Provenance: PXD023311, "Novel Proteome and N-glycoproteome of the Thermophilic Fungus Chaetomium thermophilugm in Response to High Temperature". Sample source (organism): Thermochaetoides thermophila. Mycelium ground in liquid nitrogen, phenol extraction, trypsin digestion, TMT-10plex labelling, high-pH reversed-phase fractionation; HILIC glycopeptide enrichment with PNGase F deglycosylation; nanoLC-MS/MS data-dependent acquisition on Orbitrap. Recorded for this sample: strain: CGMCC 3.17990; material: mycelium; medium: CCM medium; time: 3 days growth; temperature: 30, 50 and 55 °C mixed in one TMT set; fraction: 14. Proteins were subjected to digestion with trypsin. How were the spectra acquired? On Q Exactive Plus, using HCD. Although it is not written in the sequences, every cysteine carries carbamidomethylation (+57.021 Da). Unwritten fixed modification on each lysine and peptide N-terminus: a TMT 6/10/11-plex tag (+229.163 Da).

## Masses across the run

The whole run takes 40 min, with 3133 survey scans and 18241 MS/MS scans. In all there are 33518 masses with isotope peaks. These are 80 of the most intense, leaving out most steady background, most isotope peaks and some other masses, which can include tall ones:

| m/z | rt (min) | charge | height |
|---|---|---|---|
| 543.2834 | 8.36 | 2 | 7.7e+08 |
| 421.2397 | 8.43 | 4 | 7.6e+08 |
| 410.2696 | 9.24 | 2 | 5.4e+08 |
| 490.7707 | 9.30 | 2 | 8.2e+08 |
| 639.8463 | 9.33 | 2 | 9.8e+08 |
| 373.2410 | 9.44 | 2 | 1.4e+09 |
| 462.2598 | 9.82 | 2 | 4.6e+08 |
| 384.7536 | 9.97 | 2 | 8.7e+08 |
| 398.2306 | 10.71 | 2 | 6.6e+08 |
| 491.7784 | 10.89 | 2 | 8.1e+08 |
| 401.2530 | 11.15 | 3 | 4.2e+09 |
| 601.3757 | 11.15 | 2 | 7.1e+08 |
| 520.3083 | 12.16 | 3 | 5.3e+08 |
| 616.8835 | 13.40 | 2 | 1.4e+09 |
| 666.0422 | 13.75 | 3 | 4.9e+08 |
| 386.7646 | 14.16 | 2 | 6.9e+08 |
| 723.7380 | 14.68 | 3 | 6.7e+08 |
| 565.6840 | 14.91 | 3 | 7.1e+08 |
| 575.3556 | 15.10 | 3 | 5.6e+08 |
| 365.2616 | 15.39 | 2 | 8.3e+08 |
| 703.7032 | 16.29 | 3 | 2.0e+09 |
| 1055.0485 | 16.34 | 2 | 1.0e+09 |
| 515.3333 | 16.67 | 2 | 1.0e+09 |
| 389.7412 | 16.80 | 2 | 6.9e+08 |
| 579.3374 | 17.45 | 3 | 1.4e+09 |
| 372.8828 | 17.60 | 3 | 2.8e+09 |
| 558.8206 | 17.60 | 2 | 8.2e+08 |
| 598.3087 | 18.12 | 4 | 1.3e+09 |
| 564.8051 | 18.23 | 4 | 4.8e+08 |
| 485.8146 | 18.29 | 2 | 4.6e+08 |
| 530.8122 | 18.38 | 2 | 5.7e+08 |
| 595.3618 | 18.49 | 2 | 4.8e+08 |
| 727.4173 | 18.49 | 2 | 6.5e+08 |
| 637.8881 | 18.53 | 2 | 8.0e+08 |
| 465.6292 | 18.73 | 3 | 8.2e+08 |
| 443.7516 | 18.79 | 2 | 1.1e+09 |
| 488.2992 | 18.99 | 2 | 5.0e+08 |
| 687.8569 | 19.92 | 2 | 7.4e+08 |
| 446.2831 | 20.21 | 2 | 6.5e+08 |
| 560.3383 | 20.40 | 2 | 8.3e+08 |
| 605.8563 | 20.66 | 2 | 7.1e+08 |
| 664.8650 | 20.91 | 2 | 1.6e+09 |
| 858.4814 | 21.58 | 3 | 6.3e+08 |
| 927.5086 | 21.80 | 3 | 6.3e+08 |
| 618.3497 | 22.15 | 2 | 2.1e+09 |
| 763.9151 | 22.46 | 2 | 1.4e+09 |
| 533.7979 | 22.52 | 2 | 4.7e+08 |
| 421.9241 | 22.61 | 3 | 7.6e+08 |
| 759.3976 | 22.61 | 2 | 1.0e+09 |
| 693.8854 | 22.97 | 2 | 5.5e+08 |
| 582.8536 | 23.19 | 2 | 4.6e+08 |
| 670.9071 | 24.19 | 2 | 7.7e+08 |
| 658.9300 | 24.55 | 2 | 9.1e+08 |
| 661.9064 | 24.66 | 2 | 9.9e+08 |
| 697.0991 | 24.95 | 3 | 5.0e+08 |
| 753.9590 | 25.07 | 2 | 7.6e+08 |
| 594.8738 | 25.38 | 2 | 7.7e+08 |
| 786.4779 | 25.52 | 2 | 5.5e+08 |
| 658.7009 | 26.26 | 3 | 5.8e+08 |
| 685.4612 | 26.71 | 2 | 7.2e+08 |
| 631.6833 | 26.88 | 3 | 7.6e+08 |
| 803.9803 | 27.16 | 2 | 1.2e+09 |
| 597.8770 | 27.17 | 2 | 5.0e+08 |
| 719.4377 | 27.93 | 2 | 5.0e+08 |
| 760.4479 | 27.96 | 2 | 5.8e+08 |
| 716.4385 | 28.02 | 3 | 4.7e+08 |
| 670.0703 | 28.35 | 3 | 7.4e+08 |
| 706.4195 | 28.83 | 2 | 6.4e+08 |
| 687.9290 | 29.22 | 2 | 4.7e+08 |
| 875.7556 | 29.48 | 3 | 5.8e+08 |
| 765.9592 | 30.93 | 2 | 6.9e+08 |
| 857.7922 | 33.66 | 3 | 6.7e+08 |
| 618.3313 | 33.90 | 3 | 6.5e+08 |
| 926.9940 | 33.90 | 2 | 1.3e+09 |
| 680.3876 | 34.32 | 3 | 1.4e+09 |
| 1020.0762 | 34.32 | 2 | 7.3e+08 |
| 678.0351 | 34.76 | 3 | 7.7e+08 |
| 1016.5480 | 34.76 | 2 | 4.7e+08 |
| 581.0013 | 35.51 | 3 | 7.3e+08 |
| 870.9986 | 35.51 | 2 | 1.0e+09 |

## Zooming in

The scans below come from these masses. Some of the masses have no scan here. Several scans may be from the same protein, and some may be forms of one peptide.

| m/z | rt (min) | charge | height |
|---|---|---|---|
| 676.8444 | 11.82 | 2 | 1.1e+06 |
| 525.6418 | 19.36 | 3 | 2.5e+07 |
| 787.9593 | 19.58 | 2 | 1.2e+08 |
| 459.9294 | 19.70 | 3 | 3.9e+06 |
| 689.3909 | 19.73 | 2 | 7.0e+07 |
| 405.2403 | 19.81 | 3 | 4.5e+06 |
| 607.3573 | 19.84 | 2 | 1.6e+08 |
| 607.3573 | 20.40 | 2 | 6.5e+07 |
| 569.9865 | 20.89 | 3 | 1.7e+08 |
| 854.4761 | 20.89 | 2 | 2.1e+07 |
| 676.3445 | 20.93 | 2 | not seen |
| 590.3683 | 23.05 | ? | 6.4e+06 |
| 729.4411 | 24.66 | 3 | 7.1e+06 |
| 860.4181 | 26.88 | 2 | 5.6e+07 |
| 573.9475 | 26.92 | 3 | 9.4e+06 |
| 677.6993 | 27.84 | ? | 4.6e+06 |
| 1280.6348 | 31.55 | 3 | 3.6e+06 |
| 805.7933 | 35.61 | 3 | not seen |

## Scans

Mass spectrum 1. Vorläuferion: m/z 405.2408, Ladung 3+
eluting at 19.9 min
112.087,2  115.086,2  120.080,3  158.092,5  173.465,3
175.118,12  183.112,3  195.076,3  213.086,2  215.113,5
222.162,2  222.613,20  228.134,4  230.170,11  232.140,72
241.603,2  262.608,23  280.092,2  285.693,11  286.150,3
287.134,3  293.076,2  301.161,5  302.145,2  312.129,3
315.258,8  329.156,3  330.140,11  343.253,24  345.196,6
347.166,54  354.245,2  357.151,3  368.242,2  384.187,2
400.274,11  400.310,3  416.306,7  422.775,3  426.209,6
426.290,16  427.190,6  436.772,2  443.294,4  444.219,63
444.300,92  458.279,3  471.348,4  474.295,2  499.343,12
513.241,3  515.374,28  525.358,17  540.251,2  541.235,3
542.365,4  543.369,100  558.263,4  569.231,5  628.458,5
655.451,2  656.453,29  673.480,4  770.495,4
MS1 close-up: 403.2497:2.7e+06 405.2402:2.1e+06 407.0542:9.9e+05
Possible identities:
1) LTVLNPN[Deamidated]GR (confidence 99%)
Fragment matches:
* 112.087 = imm R-NH3
* 158.092 = y1-NH3
* 175.118 = y1
* 213.086 = internal PN[Deamidated]
* 215.113 = y2-NH3
* 222.613 = y4(2+)
* 228.134 = internal LN
* 230.170 = intact tag
* 232.140 = y2
* 315.258 = a1
* 329.156 = y3-H2O
* 330.140 = y3-NH3
* 343.253 = b1
* 347.166 = y3
* 416.306 = a2
* 426.209 = y4-H2O
* 426.290 = b2-H2O
* 427.190 = y4-NH3
* 444.219 = y4
* 444.300 = b2
* 515.374 = a3
* 525.358 = b3-H2O
* 541.235 = y5-NH3
* 543.369 = b3
* 558.263 = y5
* 628.458 = a4
* 656.453 = b4
* 770.495 = b5

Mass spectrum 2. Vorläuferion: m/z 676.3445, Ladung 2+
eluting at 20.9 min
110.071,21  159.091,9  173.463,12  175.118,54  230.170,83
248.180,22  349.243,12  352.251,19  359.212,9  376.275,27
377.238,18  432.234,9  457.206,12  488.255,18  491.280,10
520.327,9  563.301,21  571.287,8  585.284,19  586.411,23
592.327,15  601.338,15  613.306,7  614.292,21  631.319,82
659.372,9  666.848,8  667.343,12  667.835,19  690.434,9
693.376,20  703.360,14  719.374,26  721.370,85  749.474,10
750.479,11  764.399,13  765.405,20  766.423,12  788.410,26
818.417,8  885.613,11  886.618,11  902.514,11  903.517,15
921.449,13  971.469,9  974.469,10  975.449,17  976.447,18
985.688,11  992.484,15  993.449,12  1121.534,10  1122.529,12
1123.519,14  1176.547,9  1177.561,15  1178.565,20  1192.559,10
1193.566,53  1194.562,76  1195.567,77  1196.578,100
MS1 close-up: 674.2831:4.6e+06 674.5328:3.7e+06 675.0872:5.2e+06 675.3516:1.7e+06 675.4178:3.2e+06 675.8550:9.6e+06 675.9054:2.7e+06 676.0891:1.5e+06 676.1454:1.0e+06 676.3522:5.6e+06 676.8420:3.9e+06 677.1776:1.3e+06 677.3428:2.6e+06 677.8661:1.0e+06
Possible identities:
1) FNTEPPFDR (confidence 80%)
2) other (confidence 20%)
Fragment matches:
* 175.118 = y1
* 230.170 = intact tag
* 349.243 = a1
* 377.238 = b1
* 457.206 = internal PPFD
* 491.280 = b2
* 592.327 = b3
* 613.306 = y5-H2O
* 614.292 = y5-NH3
* 631.319 = y5
* 667.343 = parent-H2O(2+)
* 667.835 = parent-NH3(2+)
* 693.376 = a4
* 703.360 = b4-H2O
* 721.370 = b4
* 818.417 = b5
* 975.449 = y8
* 976.447 = y8 isotope
* 1177.561 = b8
* 1178.565 = b8 isotope
Probable co-eluting peptide: EEIYPIK (2+), giving y1 376.275, b2 488.255, y3 586.411, b3 601.338, y4 749.474, b4 764.399

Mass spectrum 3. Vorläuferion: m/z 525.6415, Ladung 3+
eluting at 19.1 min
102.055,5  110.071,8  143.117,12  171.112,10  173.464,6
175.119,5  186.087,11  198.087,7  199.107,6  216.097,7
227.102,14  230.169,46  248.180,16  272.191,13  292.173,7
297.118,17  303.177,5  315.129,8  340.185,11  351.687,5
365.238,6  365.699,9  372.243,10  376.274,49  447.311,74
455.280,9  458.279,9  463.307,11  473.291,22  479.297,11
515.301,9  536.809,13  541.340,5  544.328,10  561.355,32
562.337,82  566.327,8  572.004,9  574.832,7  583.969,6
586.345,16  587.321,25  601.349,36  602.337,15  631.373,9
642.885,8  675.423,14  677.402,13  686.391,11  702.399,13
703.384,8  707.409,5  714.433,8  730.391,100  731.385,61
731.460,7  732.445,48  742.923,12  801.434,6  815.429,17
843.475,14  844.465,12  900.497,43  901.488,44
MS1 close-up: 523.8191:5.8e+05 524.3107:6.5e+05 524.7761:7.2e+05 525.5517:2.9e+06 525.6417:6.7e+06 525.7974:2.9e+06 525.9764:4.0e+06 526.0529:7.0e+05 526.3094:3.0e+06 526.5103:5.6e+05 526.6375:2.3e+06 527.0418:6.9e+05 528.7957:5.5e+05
Possible identities:
1) AATQELGLN[Deamidated]AK (confidence 95%)
Fragment matches:
* 102.055 = imm E
* 143.117 = internal LG-CO
* 171.112 = internal LG
* 230.169 = intact tag
* 372.243 = b2
* 376.274 = y1
* 447.311 = y2
* 455.280 = b3-H2O
* 473.291 = b3
* 544.328 = y3-H2O
* 562.337 = y3
* 601.349 = b4
* 602.337 = y9(2+)
* 675.423 = y4
* 702.399 = a5
* 730.391 = b5
* 732.445 = y5
* 843.475 = b6
* 900.497 = b7

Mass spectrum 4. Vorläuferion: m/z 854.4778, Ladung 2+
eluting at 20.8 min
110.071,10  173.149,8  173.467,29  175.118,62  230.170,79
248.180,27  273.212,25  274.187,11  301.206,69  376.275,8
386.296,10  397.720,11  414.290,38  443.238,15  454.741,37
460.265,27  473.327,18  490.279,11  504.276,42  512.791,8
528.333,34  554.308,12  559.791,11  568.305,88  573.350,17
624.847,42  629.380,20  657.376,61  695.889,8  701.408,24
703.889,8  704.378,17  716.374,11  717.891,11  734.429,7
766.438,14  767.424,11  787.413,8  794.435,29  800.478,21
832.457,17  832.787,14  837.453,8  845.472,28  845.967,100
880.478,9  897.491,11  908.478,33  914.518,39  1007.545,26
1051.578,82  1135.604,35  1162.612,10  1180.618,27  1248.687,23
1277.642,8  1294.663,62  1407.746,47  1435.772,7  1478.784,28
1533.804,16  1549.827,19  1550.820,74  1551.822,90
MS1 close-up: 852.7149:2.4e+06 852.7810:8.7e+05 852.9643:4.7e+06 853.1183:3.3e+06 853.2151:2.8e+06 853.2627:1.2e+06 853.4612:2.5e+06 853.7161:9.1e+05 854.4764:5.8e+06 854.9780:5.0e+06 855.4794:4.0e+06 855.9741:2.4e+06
Possible identities:
1) ALNEHNVQIWVR (confidence 99%)
Fragment matches:
* 110.071 = imm H
* 175.118 = y1
* 230.170 = intact tag
* 273.212 = a1
* 274.187 = y2
* 301.206 = b1
* 386.296 = a2
* 414.290 = b2
* 443.238 = y3-NH3
* 454.741 = b6(2+)
* 460.265 = y3
* 504.276 = b7(2+)
* 528.333 = b3
* 559.791 = b8-NH3(2+)
* 568.305 = b8(2+)
* 573.350 = y4
* 624.847 = b9(2+)
* 629.380 = a4
* 657.376 = b4
* 701.408 = y5
* 704.378 = y11(2+)
* 717.891 = b10(2+)
* 766.438 = a5
* 767.424 = b11(2+)
* 794.435 = b5
* 800.478 = y6
* 845.472 = parent-H2O(2+)
* 845.967 = parent-NH3(2+)
* 880.478 = a6
* 897.491 = y7-NH3
* 908.478 = b6
* 914.518 = y7
* 1007.545 = b7
* 1051.578 = y8
* 1135.604 = b8
* 1162.612 = y9-H2O
* 1180.618 = y9
* 1248.687 = b9
* 1277.642 = y10-NH3
* 1294.663 = y10
* 1407.746 = y11

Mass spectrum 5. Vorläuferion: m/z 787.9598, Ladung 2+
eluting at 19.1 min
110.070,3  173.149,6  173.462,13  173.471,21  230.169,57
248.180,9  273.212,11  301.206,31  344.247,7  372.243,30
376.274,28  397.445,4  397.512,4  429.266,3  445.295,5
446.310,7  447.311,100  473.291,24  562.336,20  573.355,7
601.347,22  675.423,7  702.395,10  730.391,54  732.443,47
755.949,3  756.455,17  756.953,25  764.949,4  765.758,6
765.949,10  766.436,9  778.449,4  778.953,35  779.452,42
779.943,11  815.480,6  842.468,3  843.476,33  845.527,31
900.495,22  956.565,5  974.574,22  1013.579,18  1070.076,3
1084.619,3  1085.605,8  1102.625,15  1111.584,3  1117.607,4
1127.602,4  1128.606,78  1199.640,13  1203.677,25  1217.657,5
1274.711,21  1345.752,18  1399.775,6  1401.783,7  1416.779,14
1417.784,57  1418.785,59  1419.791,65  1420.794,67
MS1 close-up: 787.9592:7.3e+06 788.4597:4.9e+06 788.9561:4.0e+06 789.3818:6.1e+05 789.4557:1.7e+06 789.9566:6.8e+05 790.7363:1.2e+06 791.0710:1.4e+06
Same neutral mass as scan 3, at another charge and at about the same time. The peaks in common include scan 3's b5, b6, b7, y1, y2, y3, y4 and y5.
Possible identities:
1) AATQELGLN[Deamidated]AK (confidence 99%)
Fragment matches:
* 230.169 = intact tag
* 273.212 = a1
* 301.206 = b1
* 344.247 = a2
* 372.243 = b2
* 376.274 = y1
* 445.295 = a3
* 447.311 = y2
* 473.291 = b3
* 562.336 = y3
* 573.355 = a4
* 601.347 = b4
* 675.423 = y4
* 702.395 = a5
* 730.391 = b5
* 732.443 = y5
* 778.953 = parent-H2O(2+)
* 779.452 = parent-NH3(2+)
* 815.480 = a6
* 843.476 = b6
* 845.527 = y6
* 900.495 = b7
* 956.565 = y7-H2O
* 974.574 = y7
* 1013.579 = b8
* 1084.619 = y8-H2O
* 1085.605 = y8-NH3
* 1102.625 = y8
* 1111.584 = b9-NH3
* 1128.606 = b9
* 1199.640 = b10
* 1203.677 = y9
* 1274.711 = y10

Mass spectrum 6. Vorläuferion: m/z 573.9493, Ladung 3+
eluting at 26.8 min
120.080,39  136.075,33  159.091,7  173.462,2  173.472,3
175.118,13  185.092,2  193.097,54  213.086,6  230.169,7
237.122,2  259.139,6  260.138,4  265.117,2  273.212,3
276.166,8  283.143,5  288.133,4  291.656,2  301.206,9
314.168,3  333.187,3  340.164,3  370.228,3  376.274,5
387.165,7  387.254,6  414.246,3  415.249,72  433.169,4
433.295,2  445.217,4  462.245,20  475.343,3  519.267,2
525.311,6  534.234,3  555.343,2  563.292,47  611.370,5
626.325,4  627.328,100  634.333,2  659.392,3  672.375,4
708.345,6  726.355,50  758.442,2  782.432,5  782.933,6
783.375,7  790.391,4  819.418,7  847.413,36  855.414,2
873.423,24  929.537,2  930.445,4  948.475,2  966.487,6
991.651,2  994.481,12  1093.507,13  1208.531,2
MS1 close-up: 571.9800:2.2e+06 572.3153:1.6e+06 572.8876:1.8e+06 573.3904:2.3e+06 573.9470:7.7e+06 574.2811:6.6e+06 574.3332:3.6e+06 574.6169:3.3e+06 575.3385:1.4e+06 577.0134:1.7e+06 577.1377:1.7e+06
Possible identities: no reliable match

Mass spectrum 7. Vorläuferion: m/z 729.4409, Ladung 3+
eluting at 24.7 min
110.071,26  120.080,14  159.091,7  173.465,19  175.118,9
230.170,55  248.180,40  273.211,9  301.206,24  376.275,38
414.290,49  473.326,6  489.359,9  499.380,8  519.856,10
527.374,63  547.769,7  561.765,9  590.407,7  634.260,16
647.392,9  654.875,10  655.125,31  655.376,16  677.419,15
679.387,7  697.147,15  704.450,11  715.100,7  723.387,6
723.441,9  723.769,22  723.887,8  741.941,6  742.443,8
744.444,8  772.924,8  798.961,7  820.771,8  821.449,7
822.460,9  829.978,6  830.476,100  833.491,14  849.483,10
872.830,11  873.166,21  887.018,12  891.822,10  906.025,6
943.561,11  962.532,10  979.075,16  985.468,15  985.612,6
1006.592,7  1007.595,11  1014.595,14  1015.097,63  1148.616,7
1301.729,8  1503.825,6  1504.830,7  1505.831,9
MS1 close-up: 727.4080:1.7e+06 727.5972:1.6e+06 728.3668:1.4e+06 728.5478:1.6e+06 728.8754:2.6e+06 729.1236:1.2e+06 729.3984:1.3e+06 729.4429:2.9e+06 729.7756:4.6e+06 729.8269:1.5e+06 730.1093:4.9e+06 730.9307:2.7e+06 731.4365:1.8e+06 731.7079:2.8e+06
Possible identities:
1) ALIPGKWEENTIK (confidence 99%)
Fragment matches:
* 159.091 = imm W
* 230.170 = intact tag
* 273.211 = a1
* 301.206 = b1
* 376.275 = y1
* 414.290 = b2
* 489.359 = y2
* 499.380 = a3
* 519.856 = b6(2+)
* 527.374 = b3
* 590.407 = y3
* 677.419 = b8(2+)
* 704.450 = y4
* 723.441 = parent-H2O(3+)
* 723.769 = parent-NH3(3+)
* 741.941 = b9(2+)
* 742.443 = b9(2+) isotope
* 798.961 = b10(2+)
* 830.476 = y10(2+)
* 833.491 = y5
* 849.483 = b11(2+)
* 887.018 = y11(2+)
* 906.025 = b12(2+)
* 943.561 = y12(2+)
* 962.532 = y6
* 1148.616 = y7

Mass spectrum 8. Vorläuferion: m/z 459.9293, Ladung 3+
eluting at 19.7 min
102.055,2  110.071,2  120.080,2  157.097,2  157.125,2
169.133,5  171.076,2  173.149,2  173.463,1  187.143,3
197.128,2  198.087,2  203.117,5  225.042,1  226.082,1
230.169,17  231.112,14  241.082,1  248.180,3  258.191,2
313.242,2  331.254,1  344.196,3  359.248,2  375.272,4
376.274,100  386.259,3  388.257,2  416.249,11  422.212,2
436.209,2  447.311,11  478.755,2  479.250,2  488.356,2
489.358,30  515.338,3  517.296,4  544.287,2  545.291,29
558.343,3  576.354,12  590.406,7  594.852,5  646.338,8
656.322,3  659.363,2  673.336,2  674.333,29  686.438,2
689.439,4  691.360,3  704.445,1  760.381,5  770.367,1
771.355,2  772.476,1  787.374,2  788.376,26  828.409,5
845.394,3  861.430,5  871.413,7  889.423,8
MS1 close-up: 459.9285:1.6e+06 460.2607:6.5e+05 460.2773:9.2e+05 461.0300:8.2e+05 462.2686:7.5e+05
Compared with scan 7, the neutral mass is about 808.53 Da lighter. Recurring here: scan 7's y1, y2, y3 and y4.
Possible identities:
1) WEENTIK (confidence 99%)
Fragment matches:
* 102.055 = imm E
* 230.169 = intact tag
* 359.248 = y1-NH3
* 376.274 = y1
* 388.257 = a1
* 416.249 = b1
* 489.358 = y2
* 517.296 = a2
* 545.291 = b2
* 590.406 = y3
* 646.338 = a3
* 656.322 = b3-H2O
* 674.333 = b3
* 686.438 = y4-H2O
* 704.445 = y4
* 760.381 = a4
* 770.367 = b4-H2O
* 771.355 = b4-NH3
* 788.376 = b4
* 861.430 = a5
* 871.413 = b5-H2O
* 889.423 = b5

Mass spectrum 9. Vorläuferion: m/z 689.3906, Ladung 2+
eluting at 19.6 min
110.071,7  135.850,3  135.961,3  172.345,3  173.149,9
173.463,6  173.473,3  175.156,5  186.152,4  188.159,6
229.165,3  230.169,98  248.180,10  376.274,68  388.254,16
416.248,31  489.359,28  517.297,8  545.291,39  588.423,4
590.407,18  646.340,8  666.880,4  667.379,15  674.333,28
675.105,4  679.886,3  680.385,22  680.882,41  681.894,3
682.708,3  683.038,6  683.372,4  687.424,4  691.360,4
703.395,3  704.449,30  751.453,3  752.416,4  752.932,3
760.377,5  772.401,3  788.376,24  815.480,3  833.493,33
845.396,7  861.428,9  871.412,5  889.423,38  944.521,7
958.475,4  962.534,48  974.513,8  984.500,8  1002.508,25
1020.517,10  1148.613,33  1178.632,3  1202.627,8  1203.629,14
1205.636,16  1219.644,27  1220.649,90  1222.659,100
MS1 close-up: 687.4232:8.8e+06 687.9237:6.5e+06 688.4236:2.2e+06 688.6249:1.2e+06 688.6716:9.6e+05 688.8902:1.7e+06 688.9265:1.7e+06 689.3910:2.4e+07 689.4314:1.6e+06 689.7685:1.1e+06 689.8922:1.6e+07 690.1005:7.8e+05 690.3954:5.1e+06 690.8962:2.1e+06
The same neutral mass as scan 8, in a different charge state and at about the same time. The peaks in common include that scan's b2, b3, b4, b5, y1, y2, y3 and y4.
Possible identities:
1) WEENTIK (confidence 99%)
Fragment matches:
* 230.169 = intact tag
* 376.274 = y1
* 388.254 = a1
* 416.248 = b1
* 489.359 = y2
* 517.297 = a2
* 545.291 = b2
* 590.407 = y3
* 646.340 = a3
* 674.333 = b3
* 680.385 = parent-H2O(2+)
* 680.882 = parent-NH3(2+)
* 687.424 = y4-NH3
* 704.449 = y4
* 760.377 = a4
* 788.376 = b4
* 815.480 = y5-H2O
* 833.493 = y5
* 861.428 = a5
* 871.412 = b5-H2O
* 889.423 = b5
* 944.521 = y6-H2O
* 962.534 = y6
* 974.513 = a6
* 984.500 = b6-H2O
* 1002.508 = b6

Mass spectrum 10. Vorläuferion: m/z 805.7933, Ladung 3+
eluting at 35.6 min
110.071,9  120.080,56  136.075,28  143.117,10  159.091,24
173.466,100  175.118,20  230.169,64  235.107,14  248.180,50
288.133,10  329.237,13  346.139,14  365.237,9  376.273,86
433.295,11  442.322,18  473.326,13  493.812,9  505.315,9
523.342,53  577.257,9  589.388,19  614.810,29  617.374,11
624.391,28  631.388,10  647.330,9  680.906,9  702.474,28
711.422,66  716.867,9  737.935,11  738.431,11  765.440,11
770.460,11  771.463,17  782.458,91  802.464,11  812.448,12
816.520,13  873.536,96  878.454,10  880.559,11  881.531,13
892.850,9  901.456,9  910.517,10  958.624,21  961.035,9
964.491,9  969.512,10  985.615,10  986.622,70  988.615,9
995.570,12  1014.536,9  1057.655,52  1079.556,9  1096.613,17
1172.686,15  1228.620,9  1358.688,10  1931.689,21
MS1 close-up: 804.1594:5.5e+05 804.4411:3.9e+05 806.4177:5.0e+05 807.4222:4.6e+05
Possible identities:
1) VLFIGGGIAN[Deamidated]FTNVASTFK (confidence 90%)
Fragment matches:
* 120.080 = imm F
* 230.169 = intact tag
* 329.237 = b1
* 376.273 = y1
* 442.322 = b2
* 523.342 = y2
* 589.388 = b3
* 624.391 = y3
* 702.474 = b4
* 711.422 = y4
* 765.440 = y5-NH3
* 782.458 = y5
* 816.520 = b6
* 873.536 = b7
* 881.531 = y6
* 958.624 = a8
* 986.622 = b8
* 995.570 = y7
* 1057.655 = b9
* 1096.613 = y8
* 1172.686 = b10

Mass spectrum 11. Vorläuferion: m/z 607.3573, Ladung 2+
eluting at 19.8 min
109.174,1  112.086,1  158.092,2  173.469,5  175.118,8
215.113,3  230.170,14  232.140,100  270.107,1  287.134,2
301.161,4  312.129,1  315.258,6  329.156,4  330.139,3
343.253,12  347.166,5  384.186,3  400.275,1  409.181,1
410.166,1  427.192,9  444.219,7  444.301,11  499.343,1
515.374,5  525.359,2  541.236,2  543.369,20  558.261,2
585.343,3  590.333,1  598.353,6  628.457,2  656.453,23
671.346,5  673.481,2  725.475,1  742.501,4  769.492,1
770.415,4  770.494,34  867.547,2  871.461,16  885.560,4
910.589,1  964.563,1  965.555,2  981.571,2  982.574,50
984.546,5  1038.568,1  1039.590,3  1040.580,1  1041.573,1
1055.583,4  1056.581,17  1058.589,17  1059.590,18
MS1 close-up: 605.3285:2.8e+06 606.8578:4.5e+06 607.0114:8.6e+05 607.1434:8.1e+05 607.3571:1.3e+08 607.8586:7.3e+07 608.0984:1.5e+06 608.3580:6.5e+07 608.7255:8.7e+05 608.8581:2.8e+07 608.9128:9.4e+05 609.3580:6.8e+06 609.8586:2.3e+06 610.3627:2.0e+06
The same neutral mass as scan 1, at another charge and at about the same time. The peaks in common include scan 1's b3, b4, b5, y1, y2, y3, y4 and y5.
Possible identities:
1) LTVLNPN[Deamidated]GR (confidence 99%)
Fragment matches:
* 112.086 = imm R-NH3
* 158.092 = y1-NH3
* 175.118 = y1
* 215.113 = y2-NH3
* 230.170 = intact tag
* 232.140 = y2
* 270.107 = internal PN[Deamidated]G
* 315.258 = a1
* 329.156 = y3-H2O
* 330.139 = y3-NH3
* 343.253 = b1
* 347.166 = y3
* 427.192 = y4-NH3
* 444.219 = y4
* 444.301 = b2
* 515.374 = a3
* 525.359 = b3-H2O
* 541.236 = y5-NH3
* 543.369 = b3
* 558.261 = y5
* 598.353 = parent-H2O(2+)
* 628.457 = a4
* 656.453 = b4
* 671.346 = y6
* 742.501 = a5
* 770.415 = y7
* 770.494 = b5
* 867.547 = b6
* 871.461 = y8
* 964.563 = b7-H2O
* 965.555 = b7-NH3
* 982.574 = b7
* 1039.590 = b8

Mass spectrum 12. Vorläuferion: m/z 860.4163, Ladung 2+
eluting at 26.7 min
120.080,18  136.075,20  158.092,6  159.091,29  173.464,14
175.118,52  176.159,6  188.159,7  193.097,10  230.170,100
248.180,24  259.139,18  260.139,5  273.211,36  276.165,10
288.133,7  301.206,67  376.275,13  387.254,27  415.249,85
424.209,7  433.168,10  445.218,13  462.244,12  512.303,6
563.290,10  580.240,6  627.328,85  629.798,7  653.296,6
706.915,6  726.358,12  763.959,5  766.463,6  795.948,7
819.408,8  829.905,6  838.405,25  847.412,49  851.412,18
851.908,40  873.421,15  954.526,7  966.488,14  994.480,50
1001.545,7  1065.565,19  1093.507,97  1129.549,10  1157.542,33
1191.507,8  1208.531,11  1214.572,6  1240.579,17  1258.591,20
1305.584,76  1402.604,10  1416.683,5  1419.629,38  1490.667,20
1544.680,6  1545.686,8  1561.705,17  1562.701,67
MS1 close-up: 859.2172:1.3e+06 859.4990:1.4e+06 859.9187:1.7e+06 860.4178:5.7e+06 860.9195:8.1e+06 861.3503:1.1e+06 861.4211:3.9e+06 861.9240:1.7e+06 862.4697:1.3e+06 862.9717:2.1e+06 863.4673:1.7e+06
Possible identities: unknown

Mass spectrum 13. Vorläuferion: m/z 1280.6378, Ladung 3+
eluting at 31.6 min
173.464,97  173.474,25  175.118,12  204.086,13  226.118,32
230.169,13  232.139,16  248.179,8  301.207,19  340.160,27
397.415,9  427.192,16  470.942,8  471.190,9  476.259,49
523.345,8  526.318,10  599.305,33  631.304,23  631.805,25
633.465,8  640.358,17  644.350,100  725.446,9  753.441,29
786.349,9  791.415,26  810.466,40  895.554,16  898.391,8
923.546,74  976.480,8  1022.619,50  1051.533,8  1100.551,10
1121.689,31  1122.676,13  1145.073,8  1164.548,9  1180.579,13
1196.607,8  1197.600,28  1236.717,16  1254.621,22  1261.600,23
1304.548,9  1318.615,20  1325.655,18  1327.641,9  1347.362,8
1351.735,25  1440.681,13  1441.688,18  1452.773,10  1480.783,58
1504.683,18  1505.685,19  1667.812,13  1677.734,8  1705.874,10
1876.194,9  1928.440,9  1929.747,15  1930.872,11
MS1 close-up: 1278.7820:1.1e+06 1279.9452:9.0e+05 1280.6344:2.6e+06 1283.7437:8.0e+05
Possible identities:
1) APQNLGIVVDDEPQNSTVNIDAGPPM[Oxidation]EFPAPFGR as its M+2 isotope (confidence 95%)
Fragment matches:
* 175.118 = y1
* 226.118 = internal PQ
* 230.169 = intact tag
* 232.139 = y2
* 301.207 = b1
* 340.160 = internal PQN
* 427.192 = internal PQNS
* 471.190 = internal PPM[Oxidation]E
* 476.259 = y4
* 526.318 = b3
* 599.305 = y11-CH4SO(2+)
* 631.304 = y11(2+)
* 631.805 = y11(2+) isotope
* 640.358 = b4
* 644.350 = y6
* 725.446 = a5
* 753.441 = b5
* 791.415 = y7
* 810.466 = b6
* 895.554 = a7
* 923.546 = b7
* 1022.619 = b8
* 1100.551 = y10-CH4SO
* 1121.689 = b9
* 1164.548 = y10
* 1197.600 = y11-CH4SO
* 1236.717 = b10
* 1254.621 = y12-CH4SO
* 1261.600 = y11
* 1318.615 = y12
* 1325.655 = y13-CH4SO
* 1351.735 = b11
* 1440.681 = y14-CH4SO
* 1441.688 = y14-CH4SO isotope
* 1480.783 = b12
* 1504.683 = y14
* 1505.685 = y14 isotope
* 1667.812 = y16-CH4SO
* 1705.874 = b14

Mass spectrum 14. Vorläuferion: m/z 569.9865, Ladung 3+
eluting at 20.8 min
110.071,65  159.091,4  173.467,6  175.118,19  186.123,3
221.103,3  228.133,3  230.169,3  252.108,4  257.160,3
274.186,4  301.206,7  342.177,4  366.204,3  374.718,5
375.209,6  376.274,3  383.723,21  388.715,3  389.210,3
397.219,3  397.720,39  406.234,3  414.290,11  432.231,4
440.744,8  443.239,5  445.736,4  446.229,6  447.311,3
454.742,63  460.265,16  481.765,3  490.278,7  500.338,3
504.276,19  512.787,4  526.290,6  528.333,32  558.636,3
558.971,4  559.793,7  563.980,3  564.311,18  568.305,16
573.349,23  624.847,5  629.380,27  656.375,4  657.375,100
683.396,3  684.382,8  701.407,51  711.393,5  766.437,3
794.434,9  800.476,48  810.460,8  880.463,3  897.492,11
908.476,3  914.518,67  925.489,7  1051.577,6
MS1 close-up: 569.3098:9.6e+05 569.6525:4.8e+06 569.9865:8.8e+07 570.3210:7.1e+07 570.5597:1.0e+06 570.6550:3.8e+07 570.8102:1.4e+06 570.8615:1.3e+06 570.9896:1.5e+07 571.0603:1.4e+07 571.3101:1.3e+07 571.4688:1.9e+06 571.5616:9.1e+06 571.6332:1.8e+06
The same neutral mass as scan 4, in a different charge state and at about the same time. Recurring here: scan 4's y1, y2, y3, y4, y5, y6, y7 and y8.
Possible identities:
1) ALNEHNVQIWVR (confidence 99%)
Fragment matches:
* 110.071 = imm H
* 159.091 = imm W
* 175.118 = y1
* 228.133 = internal LN
* 230.169 = intact tag
* 252.108 = internal HN
* 257.160 = y2-NH3
* 274.186 = y2
* 301.206 = b1
* 342.177 = internal NVQ
* 388.715 = b5-H2O(2+)
* 389.210 = b5-NH3(2+)
* 397.720 = b5(2+)
* 414.290 = b2
* 443.239 = y3-NH3
* 445.736 = b6-H2O(2+)
* 446.229 = b6-NH3(2+)
* 454.742 = b6(2+)
* 460.265 = y3
* 500.338 = a3
* 504.276 = b7(2+)
* 526.290 = y8(2+)
* 528.333 = b3
* 559.793 = b8-NH3(2+)
* 563.980 = parent-H2O(3+)
* 564.311 = parent-NH3(3+)
* 568.305 = b8(2+)
* 573.349 = y4
* 624.847 = b9(2+)
* 629.380 = a4
* 657.375 = b4
* 684.382 = y5-NH3
* 701.407 = y5
* 766.437 = a5
* 794.434 = b5
* 800.476 = y6
* 897.492 = y7-NH3
* 908.476 = b6
* 914.518 = y7
* 1051.577 = y8

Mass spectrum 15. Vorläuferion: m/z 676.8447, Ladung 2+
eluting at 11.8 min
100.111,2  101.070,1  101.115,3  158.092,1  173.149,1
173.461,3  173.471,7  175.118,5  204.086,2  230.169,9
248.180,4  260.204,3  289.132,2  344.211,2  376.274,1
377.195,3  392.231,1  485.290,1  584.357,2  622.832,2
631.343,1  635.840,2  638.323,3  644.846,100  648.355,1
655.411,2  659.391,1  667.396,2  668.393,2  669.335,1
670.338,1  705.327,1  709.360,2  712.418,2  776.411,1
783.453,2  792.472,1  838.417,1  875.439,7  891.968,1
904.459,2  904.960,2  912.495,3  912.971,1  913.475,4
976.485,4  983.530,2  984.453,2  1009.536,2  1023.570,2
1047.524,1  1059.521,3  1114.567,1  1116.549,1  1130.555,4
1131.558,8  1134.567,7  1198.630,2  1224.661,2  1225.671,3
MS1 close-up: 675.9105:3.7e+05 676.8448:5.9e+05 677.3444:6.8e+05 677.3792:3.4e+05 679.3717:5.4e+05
Possible identities:
1) M[Oxidation]TAVQAEAMR (confidence 85%)
2) other (confidence 15%)
Fragment matches:
* 101.070 = imm Q
* 158.092 = y1-NH3
* 175.118 = y1
* 230.169 = intact tag
* 289.132 = y2-NH3
* 377.195 = y3
* 485.290 = b3-CH4SO
* 584.357 = b4-CH4SO
* 644.846 = parent-CH4SO(2+)
* 648.355 = b4
* 705.327 = y6
* 712.418 = b5-CH4SO
* 776.411 = b5
* 783.453 = b6-CH4SO
* 875.439 = y8
* 912.495 = b7-CH4SO
* 976.485 = b7
* 983.530 = b8-CH4SO
* 1047.524 = b8
* 1114.567 = b9-CH4SO

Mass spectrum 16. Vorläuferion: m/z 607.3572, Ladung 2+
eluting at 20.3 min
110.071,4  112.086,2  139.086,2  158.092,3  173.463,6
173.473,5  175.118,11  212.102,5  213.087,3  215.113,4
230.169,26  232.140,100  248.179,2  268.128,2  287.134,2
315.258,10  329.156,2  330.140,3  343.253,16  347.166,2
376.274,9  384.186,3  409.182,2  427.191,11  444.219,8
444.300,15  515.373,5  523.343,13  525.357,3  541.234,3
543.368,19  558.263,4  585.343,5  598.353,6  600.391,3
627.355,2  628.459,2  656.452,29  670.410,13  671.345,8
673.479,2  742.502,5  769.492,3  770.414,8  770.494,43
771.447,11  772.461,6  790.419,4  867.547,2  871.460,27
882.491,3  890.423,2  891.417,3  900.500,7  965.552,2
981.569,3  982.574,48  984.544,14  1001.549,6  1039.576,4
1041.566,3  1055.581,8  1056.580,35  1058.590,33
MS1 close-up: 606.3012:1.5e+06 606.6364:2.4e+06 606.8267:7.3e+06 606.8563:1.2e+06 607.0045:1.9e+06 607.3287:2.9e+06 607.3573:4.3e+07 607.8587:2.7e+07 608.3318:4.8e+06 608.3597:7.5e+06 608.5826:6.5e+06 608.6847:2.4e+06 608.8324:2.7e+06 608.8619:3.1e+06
Same precursor as scan 11. The peaks in common include that scan's y1, y2, y3, y4, y5, y6, y7 and y8.
Possible identities:
1) LTVLNPN[Deamidated]GR (confidence 99%)
Fragment matches:
* 112.086 = imm R-NH3
* 158.092 = y1-NH3
* 175.118 = y1
* 212.102 = internal NP
* 213.087 = internal PN[Deamidated]
* 215.113 = y2-NH3
* 230.169 = intact tag
* 232.140 = y2
* 315.258 = a1
* 329.156 = y3-H2O
* 330.140 = y3-NH3
* 343.253 = b1
* 347.166 = y3
* 427.191 = y4-NH3
* 444.219 = y4
* 444.300 = b2
* 515.373 = a3
* 525.357 = b3-H2O
* 541.234 = y5-NH3
* 543.368 = b3
* 558.263 = y5
* 598.353 = parent-H2O(2+)
* 628.459 = a4
* 656.452 = b4
* 671.345 = y6
* 742.502 = a5
* 770.414 = y7
* 770.494 = b5
* 867.547 = b6
* 871.460 = y8
* 965.552 = b7-NH3
* 982.574 = b7

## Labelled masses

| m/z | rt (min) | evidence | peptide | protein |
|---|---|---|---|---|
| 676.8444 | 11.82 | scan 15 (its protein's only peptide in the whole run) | M[Oxidation]TAVQAEAMR | HSK3 (rests on one peptide) |
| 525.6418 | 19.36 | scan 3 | AATQELGLN[Deamidated]AK | ATP citrate synthase (G0S248) |
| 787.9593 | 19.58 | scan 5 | AATQELGLN[Deamidated]AK | ATP citrate synthase (G0S248) |
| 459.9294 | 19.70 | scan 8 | WEENTIK | ATP citrate synthase (G0S248) |
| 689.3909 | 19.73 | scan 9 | WEENTIK | ATP citrate synthase (G0S248) |
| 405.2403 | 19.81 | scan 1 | LTVLNPN[Deamidated]GR | ATP citrate synthase (G0S248) |
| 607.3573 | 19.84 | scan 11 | LTVLNPN[Deamidated]GR | ATP citrate synthase (G0S248) |
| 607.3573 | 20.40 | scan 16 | LTVLNPN[Deamidated]GR | ATP citrate synthase (G0S248) |
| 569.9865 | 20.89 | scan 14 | ALNEHNVQIWVR | ATP citrate synthase (G0S248) |
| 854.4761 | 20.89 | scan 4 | ALNEHNVQIWVR | ATP citrate synthase (G0S248) |
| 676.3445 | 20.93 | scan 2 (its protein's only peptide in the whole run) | FNTEPPFDR (uncertain) | Holocytochrome c-type synthase (G0S9M6), if the peptide is right (rests on one peptide) |
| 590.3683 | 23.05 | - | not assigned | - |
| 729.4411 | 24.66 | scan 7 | ALIPGKWEENTIK | ATP citrate synthase (G0S248) |
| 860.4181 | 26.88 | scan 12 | not assigned | - |
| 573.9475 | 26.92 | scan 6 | not assigned | - |
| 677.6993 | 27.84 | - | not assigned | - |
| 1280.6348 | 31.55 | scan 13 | APQNLGIVVDDEPQNSTVNIDAGPPM[Oxidation]EFPAPFGR as its M+2 isotope | ATP citrate synthase (G0S248) |
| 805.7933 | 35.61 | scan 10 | VLFIGGGIAN[Deamidated]FTNVASTFK | ATP citrate synthase (G0S248) |

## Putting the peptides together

- Scans 1, 3, 4, 5, 7, 8, 9, 10, 11, 13, 14 and 16: 7 peptides of ATP citrate synthase (CTHT_0015970, G0S248, Chaetomium thermophilum). These scans cover residues 265-298, 320-328, 392-410, 422-433, 448-458 and 473-485 of its 489 residues.